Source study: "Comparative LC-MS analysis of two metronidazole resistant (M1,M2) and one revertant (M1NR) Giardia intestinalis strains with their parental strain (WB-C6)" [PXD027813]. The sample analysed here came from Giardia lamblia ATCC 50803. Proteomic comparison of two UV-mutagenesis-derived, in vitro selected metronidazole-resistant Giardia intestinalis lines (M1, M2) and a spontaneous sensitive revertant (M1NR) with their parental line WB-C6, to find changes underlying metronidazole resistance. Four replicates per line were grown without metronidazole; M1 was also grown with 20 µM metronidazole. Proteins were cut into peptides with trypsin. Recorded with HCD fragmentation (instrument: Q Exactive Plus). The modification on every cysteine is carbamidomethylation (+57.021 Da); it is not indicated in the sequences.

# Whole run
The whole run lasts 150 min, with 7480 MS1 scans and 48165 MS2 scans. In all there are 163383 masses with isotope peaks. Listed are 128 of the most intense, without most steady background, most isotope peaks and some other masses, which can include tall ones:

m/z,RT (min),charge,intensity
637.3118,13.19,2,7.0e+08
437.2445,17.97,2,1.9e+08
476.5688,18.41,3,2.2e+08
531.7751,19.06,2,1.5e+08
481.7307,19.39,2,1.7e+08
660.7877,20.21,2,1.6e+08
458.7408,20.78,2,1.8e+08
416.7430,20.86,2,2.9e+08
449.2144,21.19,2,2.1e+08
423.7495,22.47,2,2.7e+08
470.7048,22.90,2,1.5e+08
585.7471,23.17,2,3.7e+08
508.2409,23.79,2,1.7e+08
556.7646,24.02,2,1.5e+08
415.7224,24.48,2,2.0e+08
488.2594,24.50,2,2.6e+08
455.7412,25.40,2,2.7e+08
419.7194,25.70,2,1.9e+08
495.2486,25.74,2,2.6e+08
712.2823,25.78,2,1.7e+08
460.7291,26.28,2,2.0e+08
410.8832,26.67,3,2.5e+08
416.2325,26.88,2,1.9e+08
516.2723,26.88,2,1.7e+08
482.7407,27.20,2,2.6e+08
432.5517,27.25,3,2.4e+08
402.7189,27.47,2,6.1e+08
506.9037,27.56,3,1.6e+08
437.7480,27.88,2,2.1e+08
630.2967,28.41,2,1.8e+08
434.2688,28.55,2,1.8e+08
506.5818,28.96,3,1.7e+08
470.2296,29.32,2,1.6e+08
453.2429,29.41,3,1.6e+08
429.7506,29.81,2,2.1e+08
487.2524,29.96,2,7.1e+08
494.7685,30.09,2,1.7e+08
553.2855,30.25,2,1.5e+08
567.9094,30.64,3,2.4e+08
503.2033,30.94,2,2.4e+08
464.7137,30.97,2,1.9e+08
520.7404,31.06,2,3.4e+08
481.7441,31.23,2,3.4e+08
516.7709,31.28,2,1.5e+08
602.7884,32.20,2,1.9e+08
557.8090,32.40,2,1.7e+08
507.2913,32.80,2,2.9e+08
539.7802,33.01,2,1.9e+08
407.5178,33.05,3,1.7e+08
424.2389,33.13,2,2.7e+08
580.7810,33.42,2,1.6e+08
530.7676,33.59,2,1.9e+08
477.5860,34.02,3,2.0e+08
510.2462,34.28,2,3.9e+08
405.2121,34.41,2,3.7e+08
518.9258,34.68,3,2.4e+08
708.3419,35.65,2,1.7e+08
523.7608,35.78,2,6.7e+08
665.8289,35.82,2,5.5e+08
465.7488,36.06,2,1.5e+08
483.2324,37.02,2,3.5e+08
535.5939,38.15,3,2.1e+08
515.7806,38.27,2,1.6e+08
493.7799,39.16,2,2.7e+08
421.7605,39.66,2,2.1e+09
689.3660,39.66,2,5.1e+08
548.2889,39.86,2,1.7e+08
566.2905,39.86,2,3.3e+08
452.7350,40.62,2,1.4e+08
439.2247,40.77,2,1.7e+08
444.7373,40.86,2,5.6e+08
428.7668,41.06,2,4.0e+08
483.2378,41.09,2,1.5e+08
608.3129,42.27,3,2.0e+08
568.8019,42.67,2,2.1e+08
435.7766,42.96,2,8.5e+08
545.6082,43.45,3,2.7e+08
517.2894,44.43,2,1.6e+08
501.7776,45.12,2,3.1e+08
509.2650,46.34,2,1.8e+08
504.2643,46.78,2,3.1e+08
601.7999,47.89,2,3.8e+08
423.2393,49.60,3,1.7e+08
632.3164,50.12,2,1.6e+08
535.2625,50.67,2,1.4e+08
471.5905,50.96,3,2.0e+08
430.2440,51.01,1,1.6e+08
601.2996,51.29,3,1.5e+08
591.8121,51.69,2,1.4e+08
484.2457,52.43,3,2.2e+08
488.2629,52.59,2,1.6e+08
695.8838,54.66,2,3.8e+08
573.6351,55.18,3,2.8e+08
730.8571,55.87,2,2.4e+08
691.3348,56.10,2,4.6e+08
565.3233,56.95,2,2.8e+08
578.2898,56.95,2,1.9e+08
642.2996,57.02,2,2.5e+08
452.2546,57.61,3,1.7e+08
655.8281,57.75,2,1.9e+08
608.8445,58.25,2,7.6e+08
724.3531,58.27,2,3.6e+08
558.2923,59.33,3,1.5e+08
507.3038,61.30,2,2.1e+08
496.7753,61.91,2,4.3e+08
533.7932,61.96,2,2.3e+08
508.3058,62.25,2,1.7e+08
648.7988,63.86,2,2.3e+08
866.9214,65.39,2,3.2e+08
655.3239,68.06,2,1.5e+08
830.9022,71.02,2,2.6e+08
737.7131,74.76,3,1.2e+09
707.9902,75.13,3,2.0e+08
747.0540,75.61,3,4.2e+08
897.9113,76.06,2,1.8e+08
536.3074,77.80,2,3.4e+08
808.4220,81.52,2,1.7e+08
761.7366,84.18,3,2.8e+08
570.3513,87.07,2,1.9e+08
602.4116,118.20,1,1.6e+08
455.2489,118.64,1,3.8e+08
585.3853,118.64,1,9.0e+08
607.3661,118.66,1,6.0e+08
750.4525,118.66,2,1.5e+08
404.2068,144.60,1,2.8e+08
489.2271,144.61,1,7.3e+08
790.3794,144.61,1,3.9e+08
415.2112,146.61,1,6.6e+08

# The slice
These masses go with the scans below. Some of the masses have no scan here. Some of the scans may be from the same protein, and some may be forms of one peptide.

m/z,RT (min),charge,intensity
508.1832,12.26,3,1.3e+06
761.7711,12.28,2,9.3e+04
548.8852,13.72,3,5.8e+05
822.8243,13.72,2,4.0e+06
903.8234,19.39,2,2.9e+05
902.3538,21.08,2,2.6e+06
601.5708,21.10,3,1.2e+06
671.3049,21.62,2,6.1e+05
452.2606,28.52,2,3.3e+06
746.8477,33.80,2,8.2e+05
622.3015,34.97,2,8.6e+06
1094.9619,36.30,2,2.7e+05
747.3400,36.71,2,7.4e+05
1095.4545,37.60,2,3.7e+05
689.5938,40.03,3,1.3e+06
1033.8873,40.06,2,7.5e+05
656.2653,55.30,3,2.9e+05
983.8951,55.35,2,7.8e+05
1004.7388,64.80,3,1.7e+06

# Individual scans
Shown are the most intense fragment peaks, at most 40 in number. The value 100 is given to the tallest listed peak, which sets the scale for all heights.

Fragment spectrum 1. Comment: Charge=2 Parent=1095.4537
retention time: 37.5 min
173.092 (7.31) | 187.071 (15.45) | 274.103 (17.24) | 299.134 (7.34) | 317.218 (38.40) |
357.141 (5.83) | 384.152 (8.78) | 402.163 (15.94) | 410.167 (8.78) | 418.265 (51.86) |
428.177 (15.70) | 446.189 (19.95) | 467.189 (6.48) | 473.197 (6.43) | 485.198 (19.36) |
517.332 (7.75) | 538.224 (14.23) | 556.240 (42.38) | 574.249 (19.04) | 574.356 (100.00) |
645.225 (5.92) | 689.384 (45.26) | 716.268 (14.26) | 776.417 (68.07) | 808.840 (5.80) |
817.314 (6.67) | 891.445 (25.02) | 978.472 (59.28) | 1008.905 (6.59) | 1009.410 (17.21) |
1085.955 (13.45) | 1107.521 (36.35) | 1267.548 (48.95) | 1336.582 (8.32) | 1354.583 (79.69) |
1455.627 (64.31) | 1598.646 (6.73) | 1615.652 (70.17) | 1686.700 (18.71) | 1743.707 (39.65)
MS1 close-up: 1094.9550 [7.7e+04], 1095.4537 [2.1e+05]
Suggested sequence: TASGEGACTSCESDSN(+0.98)GVTGIK picked at isotope +1
Certainty: 0.90
Fragment assignments:
b2: 173.092
internal GE: 187.071
internal SGE: 274.103
b4-H2O: 299.134
y3: 317.218
y4: 418.265
b5-H2O: 428.177
b5: 446.189
b6-H2O: 485.198
y5: 517.332
b7-H2O: 556.240
b7: 574.249
y6: 574.356
y7: 689.384
b8-H2O: 716.268
y8: 776.417
b9-H2O: 817.314
y9: 891.445
y10: 978.472
y20²⁺: 1008.905
y20²⁺ iso1: 1009.410
precursor-H2O²⁺: 1085.955
y11: 1107.521
y12: 1267.548
y13-H2O: 1336.582
y13: 1354.583
y14: 1455.627
y15-NH3: 1598.646
y15: 1615.652
y16: 1686.700
y17: 1743.707

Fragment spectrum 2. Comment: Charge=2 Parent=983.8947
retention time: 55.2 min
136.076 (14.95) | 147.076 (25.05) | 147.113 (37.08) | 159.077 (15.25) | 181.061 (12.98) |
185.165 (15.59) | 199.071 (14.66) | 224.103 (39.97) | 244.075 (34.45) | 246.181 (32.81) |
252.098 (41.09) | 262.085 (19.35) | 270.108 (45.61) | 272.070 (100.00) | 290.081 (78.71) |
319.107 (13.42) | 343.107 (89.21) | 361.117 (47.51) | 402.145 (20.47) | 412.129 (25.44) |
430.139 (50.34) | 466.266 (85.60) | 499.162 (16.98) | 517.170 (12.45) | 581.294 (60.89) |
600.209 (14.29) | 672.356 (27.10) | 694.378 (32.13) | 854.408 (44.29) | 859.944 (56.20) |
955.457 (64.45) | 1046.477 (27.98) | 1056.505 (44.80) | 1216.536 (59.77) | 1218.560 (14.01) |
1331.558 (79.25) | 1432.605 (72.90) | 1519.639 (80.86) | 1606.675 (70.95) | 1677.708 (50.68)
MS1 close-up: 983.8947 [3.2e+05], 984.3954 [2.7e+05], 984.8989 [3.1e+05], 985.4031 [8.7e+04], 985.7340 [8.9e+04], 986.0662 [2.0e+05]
Suggested sequence: ECASSTDCTTCLDGYVK
Certainty: 0.99
Fragment assignments:
immonium Y: 136.076
y1: 147.113
internal AS: 159.077
y2: 246.181
a2: 262.085
b2-H2O: 272.070
b2: 290.081
internal CAS: 319.107
b3-H2O: 343.107
b3: 361.117
b4-H2O: 430.139
y4: 466.266
b5-H2O: 517.170
y5: 581.294
y6: 694.378
y7: 854.408
y8: 955.457
y9: 1056.505
y10: 1216.536
y11: 1331.558
y12: 1432.605
y13: 1519.639
y14: 1606.675
y15: 1677.708

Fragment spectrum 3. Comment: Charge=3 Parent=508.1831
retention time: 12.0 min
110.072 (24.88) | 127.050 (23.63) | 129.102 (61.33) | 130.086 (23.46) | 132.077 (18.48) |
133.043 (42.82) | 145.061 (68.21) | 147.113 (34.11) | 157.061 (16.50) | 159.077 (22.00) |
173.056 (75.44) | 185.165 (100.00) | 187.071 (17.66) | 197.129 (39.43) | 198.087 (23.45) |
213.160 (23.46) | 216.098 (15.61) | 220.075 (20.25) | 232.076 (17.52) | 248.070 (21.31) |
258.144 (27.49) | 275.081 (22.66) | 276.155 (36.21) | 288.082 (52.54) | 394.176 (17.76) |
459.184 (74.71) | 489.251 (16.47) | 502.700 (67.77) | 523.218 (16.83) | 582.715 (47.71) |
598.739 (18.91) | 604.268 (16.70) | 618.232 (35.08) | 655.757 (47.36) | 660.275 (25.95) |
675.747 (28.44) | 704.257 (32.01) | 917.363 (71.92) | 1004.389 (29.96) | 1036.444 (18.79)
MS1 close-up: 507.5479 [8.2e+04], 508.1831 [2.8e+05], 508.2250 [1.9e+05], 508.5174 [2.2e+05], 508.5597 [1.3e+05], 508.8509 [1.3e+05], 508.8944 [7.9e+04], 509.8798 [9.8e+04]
Suggested sequence: N(+0.98)GDACSPCHESCK
Certainty: 0.99
Fragment assignments:
immonium H: 110.072
y1-H2O: 129.102
y1-NH3: 130.086
immonium C(cam): 133.043
a2: 145.061
y1: 147.113
internal DA-CO: 159.077
b2: 173.056
internal DA: 187.071
internal CS-CO: 220.075
internal AC: 232.076
internal CS: 248.070
b3: 288.082
y3: 394.176
y7²⁺: 459.184
y8²⁺: 502.700
y4: 523.218
y9²⁺: 582.715
y10²⁺: 618.232
y5: 660.275
y11²⁺: 675.747
y12²⁺: 704.257
y7: 917.363
y8: 1004.389

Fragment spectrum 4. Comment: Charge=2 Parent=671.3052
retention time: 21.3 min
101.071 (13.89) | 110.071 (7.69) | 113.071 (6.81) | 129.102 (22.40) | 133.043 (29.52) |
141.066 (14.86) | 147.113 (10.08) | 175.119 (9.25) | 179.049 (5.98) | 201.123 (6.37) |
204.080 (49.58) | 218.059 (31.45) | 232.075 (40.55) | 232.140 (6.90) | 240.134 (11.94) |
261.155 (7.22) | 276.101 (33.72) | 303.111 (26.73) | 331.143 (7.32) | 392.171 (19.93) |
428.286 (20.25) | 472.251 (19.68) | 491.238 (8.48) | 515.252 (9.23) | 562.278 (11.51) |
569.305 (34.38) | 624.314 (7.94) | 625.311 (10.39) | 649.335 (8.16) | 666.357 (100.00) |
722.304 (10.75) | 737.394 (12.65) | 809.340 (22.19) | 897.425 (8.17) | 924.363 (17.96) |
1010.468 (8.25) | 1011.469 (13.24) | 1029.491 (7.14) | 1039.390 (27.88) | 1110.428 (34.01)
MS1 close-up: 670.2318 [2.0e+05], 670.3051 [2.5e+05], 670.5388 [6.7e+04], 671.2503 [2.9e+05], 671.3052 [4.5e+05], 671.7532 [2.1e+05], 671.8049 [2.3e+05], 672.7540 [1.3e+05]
Suggested sequence: GCLNCAPPPNNK
Certainty: 0.99
Fragment assignments:
y1-H2O: 129.102
immonium C(cam): 133.043
y1: 147.113
b2: 218.059
y2: 261.155
b3: 331.143
y4: 472.251
y5: 569.305
y6-NH3: 649.335
y6: 666.357
y7: 737.394
y8: 897.425
y9: 1011.469

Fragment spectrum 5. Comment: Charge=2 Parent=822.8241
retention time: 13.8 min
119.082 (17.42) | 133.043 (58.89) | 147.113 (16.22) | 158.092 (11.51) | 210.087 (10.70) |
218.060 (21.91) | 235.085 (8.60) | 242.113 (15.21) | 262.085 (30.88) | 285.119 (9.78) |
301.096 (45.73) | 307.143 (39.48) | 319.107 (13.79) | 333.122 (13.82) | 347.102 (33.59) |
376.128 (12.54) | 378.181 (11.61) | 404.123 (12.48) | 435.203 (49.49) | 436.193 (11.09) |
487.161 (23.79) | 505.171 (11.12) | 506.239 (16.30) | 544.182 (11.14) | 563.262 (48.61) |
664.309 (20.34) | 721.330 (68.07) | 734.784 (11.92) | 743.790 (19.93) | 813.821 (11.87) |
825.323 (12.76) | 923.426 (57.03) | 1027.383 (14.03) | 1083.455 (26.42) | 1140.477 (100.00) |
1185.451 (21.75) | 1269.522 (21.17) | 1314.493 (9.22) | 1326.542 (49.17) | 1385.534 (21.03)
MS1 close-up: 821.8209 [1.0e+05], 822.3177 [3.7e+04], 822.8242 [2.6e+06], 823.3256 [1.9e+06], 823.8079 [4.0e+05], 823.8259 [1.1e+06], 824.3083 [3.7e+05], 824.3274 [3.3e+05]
Suggested sequence: GTCGEGCTTGTGAGACK
Certainty: 0.99
Fragment assignments:
immonium C(cam): 133.043
y1: 147.113
internal CG: 218.060
b3-H2O: 301.096
y2: 307.143
b3: 319.107
internal CGE: 347.102
b4: 376.128
y3: 378.181
internal CGEG: 404.123
y4: 435.203
b5-H2O: 487.161
b5: 505.171
y5: 506.239
b6-H2O: 544.182
y6: 563.262
y7: 664.309
y8: 721.330
y15-H2O²⁺: 734.784
y15²⁺: 743.790
precursor-H2O²⁺: 813.821
y10: 923.426
y11: 1083.455
y12: 1140.477
y13: 1269.522
y14: 1326.542
Further peaks fit a co-eluting peptide: TCAEGTSDGCATCEK, 2+, precursor 823.81. Ions: b2 262.085, b3 333.122, y7 825.323, y9 1027.383, y11 1185.451, y12 1314.493, y13 1385.534

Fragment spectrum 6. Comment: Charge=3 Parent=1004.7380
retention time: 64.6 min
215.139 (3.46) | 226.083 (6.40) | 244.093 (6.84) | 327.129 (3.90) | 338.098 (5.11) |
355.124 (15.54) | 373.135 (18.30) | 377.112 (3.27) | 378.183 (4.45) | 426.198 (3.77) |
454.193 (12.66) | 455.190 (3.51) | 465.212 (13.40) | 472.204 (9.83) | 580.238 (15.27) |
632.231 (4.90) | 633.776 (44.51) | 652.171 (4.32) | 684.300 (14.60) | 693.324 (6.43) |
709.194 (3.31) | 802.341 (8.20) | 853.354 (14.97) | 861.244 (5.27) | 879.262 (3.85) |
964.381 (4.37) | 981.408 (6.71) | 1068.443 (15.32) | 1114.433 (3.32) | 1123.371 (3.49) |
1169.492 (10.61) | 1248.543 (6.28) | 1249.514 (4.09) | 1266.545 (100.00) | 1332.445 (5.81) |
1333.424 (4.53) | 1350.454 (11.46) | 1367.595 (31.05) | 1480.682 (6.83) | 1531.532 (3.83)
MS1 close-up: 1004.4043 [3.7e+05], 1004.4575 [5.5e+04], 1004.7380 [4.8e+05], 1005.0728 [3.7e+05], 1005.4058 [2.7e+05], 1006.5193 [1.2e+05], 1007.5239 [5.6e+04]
Suggested sequence: ENEVCTDCDGSTYLTPTSQCIDSCAK picked at isotope +1
Certainty: 0.99
Fragment assignments:
internal LT: 215.139
b2-H2O: 226.083
b2: 244.093
b3-H2O: 355.124
b3: 373.135
internal CTD: 377.112
y3: 378.183
b4-H2O: 454.193
y4: 465.212
b4: 472.204
y5: 580.238
b5: 632.231
y11²⁺: 633.776
y12²⁺: 684.300
y6: 693.324
y7: 853.354
y8-NH3: 964.381
y8: 981.408
y9: 1068.443
b9: 1123.371
y10: 1169.492
y11-H2O: 1248.543
y11-NH3: 1249.514
y11: 1266.545
b12-H2O: 1350.454
y12: 1367.595
y13: 1480.682
b13: 1531.532

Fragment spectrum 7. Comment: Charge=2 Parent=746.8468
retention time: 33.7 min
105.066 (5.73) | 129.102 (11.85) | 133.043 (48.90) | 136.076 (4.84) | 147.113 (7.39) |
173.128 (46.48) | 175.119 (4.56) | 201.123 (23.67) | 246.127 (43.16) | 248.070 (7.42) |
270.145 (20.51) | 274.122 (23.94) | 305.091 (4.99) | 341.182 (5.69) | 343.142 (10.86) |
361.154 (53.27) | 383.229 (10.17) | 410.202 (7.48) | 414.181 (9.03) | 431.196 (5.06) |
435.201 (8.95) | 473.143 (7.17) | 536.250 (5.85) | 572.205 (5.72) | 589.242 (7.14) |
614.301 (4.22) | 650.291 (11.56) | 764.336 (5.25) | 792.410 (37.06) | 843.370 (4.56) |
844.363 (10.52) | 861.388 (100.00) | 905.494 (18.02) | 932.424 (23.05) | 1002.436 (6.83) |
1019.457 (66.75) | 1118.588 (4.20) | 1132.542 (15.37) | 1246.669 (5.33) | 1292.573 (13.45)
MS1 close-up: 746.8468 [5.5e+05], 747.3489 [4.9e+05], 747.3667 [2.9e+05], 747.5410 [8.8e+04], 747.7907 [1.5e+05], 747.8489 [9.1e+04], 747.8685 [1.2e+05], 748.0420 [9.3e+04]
Suggested sequence: TVCISAPNGGTCQK
Certainty: 0.99
Fragment assignments:
y1-H2O: 129.102
immonium C(cam): 133.043
y1: 147.113
a2: 173.128
b2: 201.123
internal CI-CO: 246.127
internal CI: 274.122
b3-H2O: 343.142
b3: 361.154
y8²⁺: 431.196
y3: 435.201
y4: 536.250
b6-H2O: 614.301
y6: 650.291
y7: 764.336
y8-H2O: 843.370
y8-NH3: 844.363
y8: 861.388
y9: 932.424
y10-NH3: 1002.436
y10: 1019.457
y11: 1132.542
y12: 1292.573

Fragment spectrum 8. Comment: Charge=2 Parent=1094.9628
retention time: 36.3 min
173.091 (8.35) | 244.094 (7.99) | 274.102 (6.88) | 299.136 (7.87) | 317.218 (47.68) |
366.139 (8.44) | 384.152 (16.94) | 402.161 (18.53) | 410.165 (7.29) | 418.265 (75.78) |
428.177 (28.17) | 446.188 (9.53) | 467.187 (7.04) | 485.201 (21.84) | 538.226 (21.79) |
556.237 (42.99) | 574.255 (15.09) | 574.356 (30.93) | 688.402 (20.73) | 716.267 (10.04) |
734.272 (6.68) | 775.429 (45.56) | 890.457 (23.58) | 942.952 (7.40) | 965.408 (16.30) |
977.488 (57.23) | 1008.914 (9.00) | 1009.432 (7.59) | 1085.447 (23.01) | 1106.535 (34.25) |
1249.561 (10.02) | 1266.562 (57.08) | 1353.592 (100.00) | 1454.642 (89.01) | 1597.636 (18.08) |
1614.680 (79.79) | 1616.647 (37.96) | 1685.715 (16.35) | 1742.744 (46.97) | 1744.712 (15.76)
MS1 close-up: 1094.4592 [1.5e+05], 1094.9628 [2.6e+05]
Suggested sequence: TASGEGACTSCESDSNGVTGIK picked at isotope +1
Certainty: 0.99
Fragment assignments:
b2: 173.091
internal GEG: 244.094
internal SGE: 274.102
b4-H2O: 299.136
y3: 317.218
y4: 418.265
b5-H2O: 428.177
b5: 446.188
b6-H2O: 485.201
b7-H2O: 556.237
y6: 574.356
y7: 688.402
b8-H2O: 716.267
b8: 734.272
y8: 775.429
y9: 890.457
y10: 977.488
precursor-H2O²⁺: 1085.447
y11: 1106.535
y12: 1266.562
y13: 1353.592
y14: 1454.642
y15-NH3: 1597.636
y15: 1614.680
y16: 1685.715
y17: 1742.744

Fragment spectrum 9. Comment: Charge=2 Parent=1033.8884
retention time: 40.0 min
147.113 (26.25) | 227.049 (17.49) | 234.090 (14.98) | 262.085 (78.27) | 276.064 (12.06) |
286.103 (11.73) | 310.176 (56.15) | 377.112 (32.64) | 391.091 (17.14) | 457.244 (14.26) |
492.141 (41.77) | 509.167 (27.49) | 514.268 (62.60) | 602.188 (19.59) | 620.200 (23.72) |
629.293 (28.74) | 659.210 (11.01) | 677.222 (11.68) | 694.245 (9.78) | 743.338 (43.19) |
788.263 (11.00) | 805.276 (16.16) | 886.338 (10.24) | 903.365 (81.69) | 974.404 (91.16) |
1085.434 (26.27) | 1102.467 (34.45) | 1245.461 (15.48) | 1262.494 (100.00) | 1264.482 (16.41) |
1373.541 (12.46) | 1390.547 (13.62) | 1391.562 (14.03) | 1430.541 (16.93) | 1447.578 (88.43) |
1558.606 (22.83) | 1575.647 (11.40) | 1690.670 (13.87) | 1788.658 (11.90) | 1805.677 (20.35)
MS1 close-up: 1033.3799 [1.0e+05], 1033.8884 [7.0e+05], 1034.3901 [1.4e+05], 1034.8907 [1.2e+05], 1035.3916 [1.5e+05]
Suggested sequence: TCDDQGQCQACNDGFYK
Certainty: 0.99
Fragment assignments:
y1: 147.113
a2: 234.090
b2: 262.085
internal CD: 276.064
y2: 310.176
b3: 377.112
internal CDD: 391.091
y3: 457.244
b4: 492.141
y4: 514.268
b5-H2O: 602.188
b5: 620.200
y5: 629.293
b6-H2O: 659.210
b6: 677.222
y6: 743.338
b7-NH3: 788.263
b7: 805.276
y7-NH3: 886.338
y7: 903.365
y8: 974.404
y9-NH3: 1085.434
y9: 1102.467
y10-NH3: 1245.461
y10: 1262.494
y11-NH3: 1373.541
y11: 1390.547
y12-NH3: 1430.541
y12: 1447.578
y13-NH3: 1558.606
y13: 1575.647
y14: 1690.670
y15-NH3: 1788.658
y15: 1805.677

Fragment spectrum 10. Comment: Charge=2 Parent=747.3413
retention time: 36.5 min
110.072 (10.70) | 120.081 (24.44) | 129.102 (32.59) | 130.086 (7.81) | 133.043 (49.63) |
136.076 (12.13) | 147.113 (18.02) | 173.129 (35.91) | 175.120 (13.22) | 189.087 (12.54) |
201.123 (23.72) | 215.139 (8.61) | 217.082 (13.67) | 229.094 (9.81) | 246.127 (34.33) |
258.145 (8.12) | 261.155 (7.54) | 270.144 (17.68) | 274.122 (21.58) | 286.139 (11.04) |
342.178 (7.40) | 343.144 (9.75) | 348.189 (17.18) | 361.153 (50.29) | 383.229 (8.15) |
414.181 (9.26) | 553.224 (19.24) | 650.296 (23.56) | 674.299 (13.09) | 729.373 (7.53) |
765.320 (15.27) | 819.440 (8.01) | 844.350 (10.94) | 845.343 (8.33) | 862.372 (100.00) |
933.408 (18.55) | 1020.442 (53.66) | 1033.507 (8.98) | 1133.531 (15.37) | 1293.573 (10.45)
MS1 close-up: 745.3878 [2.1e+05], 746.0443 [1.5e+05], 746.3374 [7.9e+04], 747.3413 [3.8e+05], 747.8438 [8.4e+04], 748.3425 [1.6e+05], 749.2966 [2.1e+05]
Relative to scan 7, this peptide measures about 0.99 Da heavier. Shared peaks include that scan's b2, b3, y1 and y6. Moved by the same mass: scan 7's y7 to 765.320, y8 to 862.372, y9 to 933.408, y10 to 1020.442, y11 to 1133.531.
Suggested sequence: TVCISAPN(+0.98)GGTCQK
Certainty: 0.98
Fragment assignments:
y1-H2O: 129.102
y1-NH3: 130.086
immonium C(cam): 133.043
y1: 147.113
a2: 173.129
b2: 201.123
internal CI-CO: 246.127
y2-NH3: 258.145
internal CI: 274.122
b3-H2O: 343.144
b3: 361.153
y6: 650.296
y7: 765.320
y8-H2O: 844.350
y8-NH3: 845.343
y8: 862.372
y9: 933.408
y10: 1020.442
y11: 1133.531
y12: 1293.573

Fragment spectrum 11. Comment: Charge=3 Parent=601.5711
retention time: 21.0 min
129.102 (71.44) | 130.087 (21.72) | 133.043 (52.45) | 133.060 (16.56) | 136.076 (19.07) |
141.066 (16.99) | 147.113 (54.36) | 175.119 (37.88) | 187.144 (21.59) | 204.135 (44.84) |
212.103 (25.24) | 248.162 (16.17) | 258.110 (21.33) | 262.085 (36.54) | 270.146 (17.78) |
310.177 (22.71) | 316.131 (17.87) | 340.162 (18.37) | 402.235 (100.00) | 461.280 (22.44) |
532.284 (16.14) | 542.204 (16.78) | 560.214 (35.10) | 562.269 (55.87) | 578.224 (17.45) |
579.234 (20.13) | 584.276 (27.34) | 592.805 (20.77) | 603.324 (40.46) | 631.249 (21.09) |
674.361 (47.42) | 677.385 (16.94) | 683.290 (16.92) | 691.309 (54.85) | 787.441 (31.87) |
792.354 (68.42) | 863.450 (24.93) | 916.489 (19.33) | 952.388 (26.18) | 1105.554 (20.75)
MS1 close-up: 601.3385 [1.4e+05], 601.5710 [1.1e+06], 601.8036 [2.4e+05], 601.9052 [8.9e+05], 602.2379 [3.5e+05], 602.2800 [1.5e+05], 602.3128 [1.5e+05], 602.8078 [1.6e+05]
Suggested sequence: TCSAGTASDCTECPTGK
Certainty: 0.99
Fragment assignments:
y1-H2O: 129.102
y1-NH3: 130.087
immonium C(cam): 133.043
y1: 147.113
y2: 204.135
b2: 262.085
y4: 402.235
b6-H2O: 560.214
y5: 562.269
b6: 578.224
b7-H2O: 631.249
y6: 691.309
y7: 792.354
y8: 952.388

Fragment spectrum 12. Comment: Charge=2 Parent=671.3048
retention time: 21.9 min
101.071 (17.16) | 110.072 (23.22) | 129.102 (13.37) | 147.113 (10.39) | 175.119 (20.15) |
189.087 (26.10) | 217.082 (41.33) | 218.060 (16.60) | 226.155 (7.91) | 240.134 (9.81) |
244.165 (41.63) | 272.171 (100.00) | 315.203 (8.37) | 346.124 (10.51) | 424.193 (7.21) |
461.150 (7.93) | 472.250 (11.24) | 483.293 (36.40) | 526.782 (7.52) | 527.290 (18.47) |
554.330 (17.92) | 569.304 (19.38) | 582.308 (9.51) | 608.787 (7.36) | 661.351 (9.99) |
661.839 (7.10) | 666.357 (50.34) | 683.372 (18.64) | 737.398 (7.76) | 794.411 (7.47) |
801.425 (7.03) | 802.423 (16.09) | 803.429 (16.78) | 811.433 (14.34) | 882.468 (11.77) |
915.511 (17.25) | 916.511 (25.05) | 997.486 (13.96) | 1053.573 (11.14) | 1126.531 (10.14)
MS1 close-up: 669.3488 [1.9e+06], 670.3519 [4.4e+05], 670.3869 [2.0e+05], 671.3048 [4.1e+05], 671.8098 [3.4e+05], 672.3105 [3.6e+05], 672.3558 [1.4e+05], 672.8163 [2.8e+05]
The same precursor as scan 4. The peaks in common include scan 4's b2, y1, y4, y5, y6 and y7.
Suggested sequence: GCLNCAPPPNNK
Certainty: 0.99
Fragment assignments:
y1-H2O: 129.102
y1: 147.113
b2: 218.060
y4: 472.250
y5: 569.304
y6: 666.357
y7: 737.398
Further peaks fit a co-eluting peptide: SEEDAQEAPAAPK, 2+, precursor 671.81. Ions: b2 217.082, y2 244.165, y3 315.203, b3 346.124, b4 461.150, y5 483.293, y6 554.330, y7 683.372, y8 811.433, y9 882.468, y11 1126.531

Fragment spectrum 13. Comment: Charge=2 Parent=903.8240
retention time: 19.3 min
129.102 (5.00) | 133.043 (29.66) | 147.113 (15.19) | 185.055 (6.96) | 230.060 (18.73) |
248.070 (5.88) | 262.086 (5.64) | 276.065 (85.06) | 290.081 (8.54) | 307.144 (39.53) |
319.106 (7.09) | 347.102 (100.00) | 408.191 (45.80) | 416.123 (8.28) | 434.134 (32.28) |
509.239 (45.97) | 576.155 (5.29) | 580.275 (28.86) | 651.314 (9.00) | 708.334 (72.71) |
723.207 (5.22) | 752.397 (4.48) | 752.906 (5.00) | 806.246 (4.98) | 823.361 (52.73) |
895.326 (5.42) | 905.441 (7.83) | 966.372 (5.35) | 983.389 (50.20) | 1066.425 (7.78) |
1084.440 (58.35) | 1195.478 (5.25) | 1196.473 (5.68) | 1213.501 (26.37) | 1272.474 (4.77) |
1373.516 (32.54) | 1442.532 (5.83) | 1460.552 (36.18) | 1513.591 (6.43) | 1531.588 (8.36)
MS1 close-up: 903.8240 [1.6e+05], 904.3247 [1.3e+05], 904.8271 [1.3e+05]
Suggested sequence: CDASCETCN(+0.98)GAATTCK
Certainty: 0.99
Fragment assignments:
y1-H2O: 129.102
a1: 133.043
y1: 147.113
a2: 248.070
internal TC: 262.086
b2: 276.065
internal CE: 290.081
y2: 307.144
a3: 319.106
b3: 347.102
y3: 408.191
b4-H2O: 416.123
b4: 434.134
y4: 509.239
b5-H2O: 576.155
y5: 580.275
y6: 651.314
y7: 708.334
b6: 723.207
b7-H2O: 806.246
y8: 823.361
y9-NH3: 966.372
y9: 983.389
y10-H2O: 1066.425
y10: 1084.440
y11-H2O: 1195.478
y11-H2O iso1: 1196.473
y12: 1373.516
y13-H2O: 1442.532
y13: 1460.552
y14: 1531.588

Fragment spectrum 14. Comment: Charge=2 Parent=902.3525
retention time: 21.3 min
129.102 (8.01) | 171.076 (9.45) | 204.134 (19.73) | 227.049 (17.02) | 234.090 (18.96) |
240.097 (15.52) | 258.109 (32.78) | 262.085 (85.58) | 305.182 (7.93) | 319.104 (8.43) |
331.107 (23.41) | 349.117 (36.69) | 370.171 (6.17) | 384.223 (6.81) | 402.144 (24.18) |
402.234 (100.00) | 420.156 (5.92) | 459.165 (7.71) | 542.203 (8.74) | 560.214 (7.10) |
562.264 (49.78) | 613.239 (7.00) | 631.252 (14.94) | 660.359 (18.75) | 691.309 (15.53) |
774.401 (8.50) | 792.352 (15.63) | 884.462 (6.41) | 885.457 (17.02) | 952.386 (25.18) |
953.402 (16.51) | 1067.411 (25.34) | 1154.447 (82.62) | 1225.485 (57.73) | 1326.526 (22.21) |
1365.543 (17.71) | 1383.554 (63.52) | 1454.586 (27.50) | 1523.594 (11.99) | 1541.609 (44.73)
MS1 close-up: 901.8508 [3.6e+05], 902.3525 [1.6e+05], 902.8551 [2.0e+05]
Suggested sequence: TCSAGTASDCTECPTGK picked at isotope +1
Certainty: 0.99
Fragment assignments:
y1-H2O: 129.102
y2: 204.134
a2: 234.090
b2: 262.085
y3: 305.182
internal CSA: 319.104
b3-H2O: 331.107
b3: 349.117
y4-H2O: 384.223
b4-H2O: 402.144
y4: 402.234
b4: 420.156
b5-H2O: 459.165
b6-H2O: 560.214
y5: 562.264
y11²⁺: 613.239
b7-H2O: 631.252
y6: 691.309
y7: 792.352
y8: 952.386
y9: 1067.411
y10: 1154.447
y11: 1225.485
y12: 1326.526
y13-H2O: 1365.543
y13: 1383.554
y14: 1454.586
y15-H2O: 1523.594
y15: 1541.609

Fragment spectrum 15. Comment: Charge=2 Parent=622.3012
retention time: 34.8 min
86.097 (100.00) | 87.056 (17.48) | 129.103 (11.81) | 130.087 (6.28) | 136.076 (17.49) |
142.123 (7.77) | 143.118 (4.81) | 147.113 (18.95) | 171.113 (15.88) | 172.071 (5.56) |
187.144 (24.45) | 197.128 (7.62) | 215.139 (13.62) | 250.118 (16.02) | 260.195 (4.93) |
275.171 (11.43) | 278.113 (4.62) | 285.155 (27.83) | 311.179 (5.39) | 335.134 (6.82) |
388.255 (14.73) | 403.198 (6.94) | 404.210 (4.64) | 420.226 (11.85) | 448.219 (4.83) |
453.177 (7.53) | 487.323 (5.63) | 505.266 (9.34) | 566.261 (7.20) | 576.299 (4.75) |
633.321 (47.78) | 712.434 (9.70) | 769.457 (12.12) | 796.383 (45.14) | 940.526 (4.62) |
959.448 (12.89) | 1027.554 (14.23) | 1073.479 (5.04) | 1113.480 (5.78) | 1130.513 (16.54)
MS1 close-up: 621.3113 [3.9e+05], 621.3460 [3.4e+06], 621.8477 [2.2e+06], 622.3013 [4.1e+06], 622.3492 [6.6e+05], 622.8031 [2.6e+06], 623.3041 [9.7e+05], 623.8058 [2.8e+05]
Suggested sequence: IGNYYGATEGAK
Certainty: 0.99
Fragment assignments:
immonium L/I: 86.097
immonium N: 87.056
y1-H2O: 129.103
y1-NH3: 130.087
immonium Y: 136.076
a2: 143.118
y1: 147.113
b2: 171.113
internal GN: 172.071
internal NY-CO: 250.118
y3: 275.171
internal NY: 278.113
b3: 285.155
internal GNY: 335.134
y4: 404.210
a4: 420.226
b4: 448.219
y5: 505.266
y6: 576.299
y7: 633.321
y8: 796.383
y9: 959.448
y11-NH3: 1113.480
y11: 1130.513

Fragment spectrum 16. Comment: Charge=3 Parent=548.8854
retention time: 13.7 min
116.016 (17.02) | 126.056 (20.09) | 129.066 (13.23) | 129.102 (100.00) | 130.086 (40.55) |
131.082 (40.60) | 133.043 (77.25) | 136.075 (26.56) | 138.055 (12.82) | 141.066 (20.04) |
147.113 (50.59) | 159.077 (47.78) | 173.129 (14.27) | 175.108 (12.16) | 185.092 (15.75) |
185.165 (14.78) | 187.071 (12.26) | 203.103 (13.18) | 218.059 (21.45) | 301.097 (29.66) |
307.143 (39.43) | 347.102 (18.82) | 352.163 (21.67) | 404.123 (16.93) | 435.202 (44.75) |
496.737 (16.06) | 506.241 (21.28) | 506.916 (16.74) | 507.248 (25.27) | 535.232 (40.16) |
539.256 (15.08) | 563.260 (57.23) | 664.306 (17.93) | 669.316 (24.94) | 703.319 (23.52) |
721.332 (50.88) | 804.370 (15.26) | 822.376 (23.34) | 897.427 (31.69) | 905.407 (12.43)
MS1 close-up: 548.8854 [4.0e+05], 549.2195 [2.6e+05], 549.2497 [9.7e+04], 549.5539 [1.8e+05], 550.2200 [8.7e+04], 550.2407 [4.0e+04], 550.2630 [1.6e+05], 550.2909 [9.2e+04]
Same neutral mass as scan 5, in a different charge state and at about the same time. Shared peaks include scan 5's y1, y2, y4, y5, y6, y7 and y8.
Suggested sequence: GTCGEGCTTGTGAGACK
Certainty: 0.99
Fragment assignments:
internal GA: 129.066
y1-H2O: 129.102
y1-NH3: 130.086
a2: 131.082
immonium C(cam): 133.043
b2-H2O: 141.066
y1: 147.113
b2: 159.077
internal TT-CO: 175.108
internal TT-H2O: 185.092
internal GE: 187.071
internal TT: 203.103
internal CG: 218.059
b3-H2O: 301.097
y2: 307.143
internal CGE: 347.102
y8-H2O²⁺: 352.163
internal CGEG: 404.123
y4: 435.202
y5: 506.241
y6: 563.260
y7: 664.306
y8-H2O: 703.319
y8: 721.332
y9-H2O: 804.370
y9: 822.376
y10-H2O: 905.407

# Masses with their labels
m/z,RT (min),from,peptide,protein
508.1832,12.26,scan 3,N(+0.98)GDACSPCHESCK,TSA 417 (or a close relative)
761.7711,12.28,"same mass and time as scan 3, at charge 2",N(+0.98)GDACSPCHESCK,TSA 417 (or a close relative)
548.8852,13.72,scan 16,GTCGEGCTTGTGAGACK,TSA 417
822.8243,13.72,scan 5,GTCGEGCTTGTGAGACK,TSA 417
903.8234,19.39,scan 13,CDASCETCN(+0.98)GAATTCK,TSA 417
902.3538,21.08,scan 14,TCSAGTASDCTECPTGK picked at isotope +1,TSA 417 (or a close relative)
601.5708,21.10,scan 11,TCSAGTASDCTECPTGK,TSA 417 (or a close relative)
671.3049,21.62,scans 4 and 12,GCLNCAPPPNNK,TSA 417
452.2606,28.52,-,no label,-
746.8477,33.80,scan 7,TVCISAPNGGTCQK,TSA 417
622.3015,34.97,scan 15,IGNYYGATEGAK,TSA 417
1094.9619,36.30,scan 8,TASGEGACTSCESDSNGVTGIK picked at isotope +1,TSA 417
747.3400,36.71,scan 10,TVCISAPN(+0.98)GGTCQK,TSA 417
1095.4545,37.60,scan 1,TASGEGACTSCESDSN(+0.98)GVTGIK picked at isotope +1,TSA 417
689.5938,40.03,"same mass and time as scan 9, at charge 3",TCDDQGQCQACNDGFYK,TSA 417
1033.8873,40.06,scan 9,TCDDQGQCQACNDGFYK,TSA 417
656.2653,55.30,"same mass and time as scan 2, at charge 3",ECASSTDCTTCLDGYVK,TSA 417
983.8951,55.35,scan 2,ECASSTDCTTCLDGYVK,TSA 417
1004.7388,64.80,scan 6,ENEVCTDCDGSTYLTPTSQCIDSCAK picked at isotope +1,TSA 417

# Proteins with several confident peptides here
- Scans 1, 2, 3, 4, 5, 6, 7, 8, 9, 10, 11, 12, 13, 14, 15 and 16: 11 peptides of Major surface-labeled trophozoite antigen 417 (TSA 417, P21849). These scans cover residues 351-388, 401-447, 458-474, 546-559, 580-596, 604-619 and 628-661 of its 713 residues. 2 of the peptides could also come from a close relative.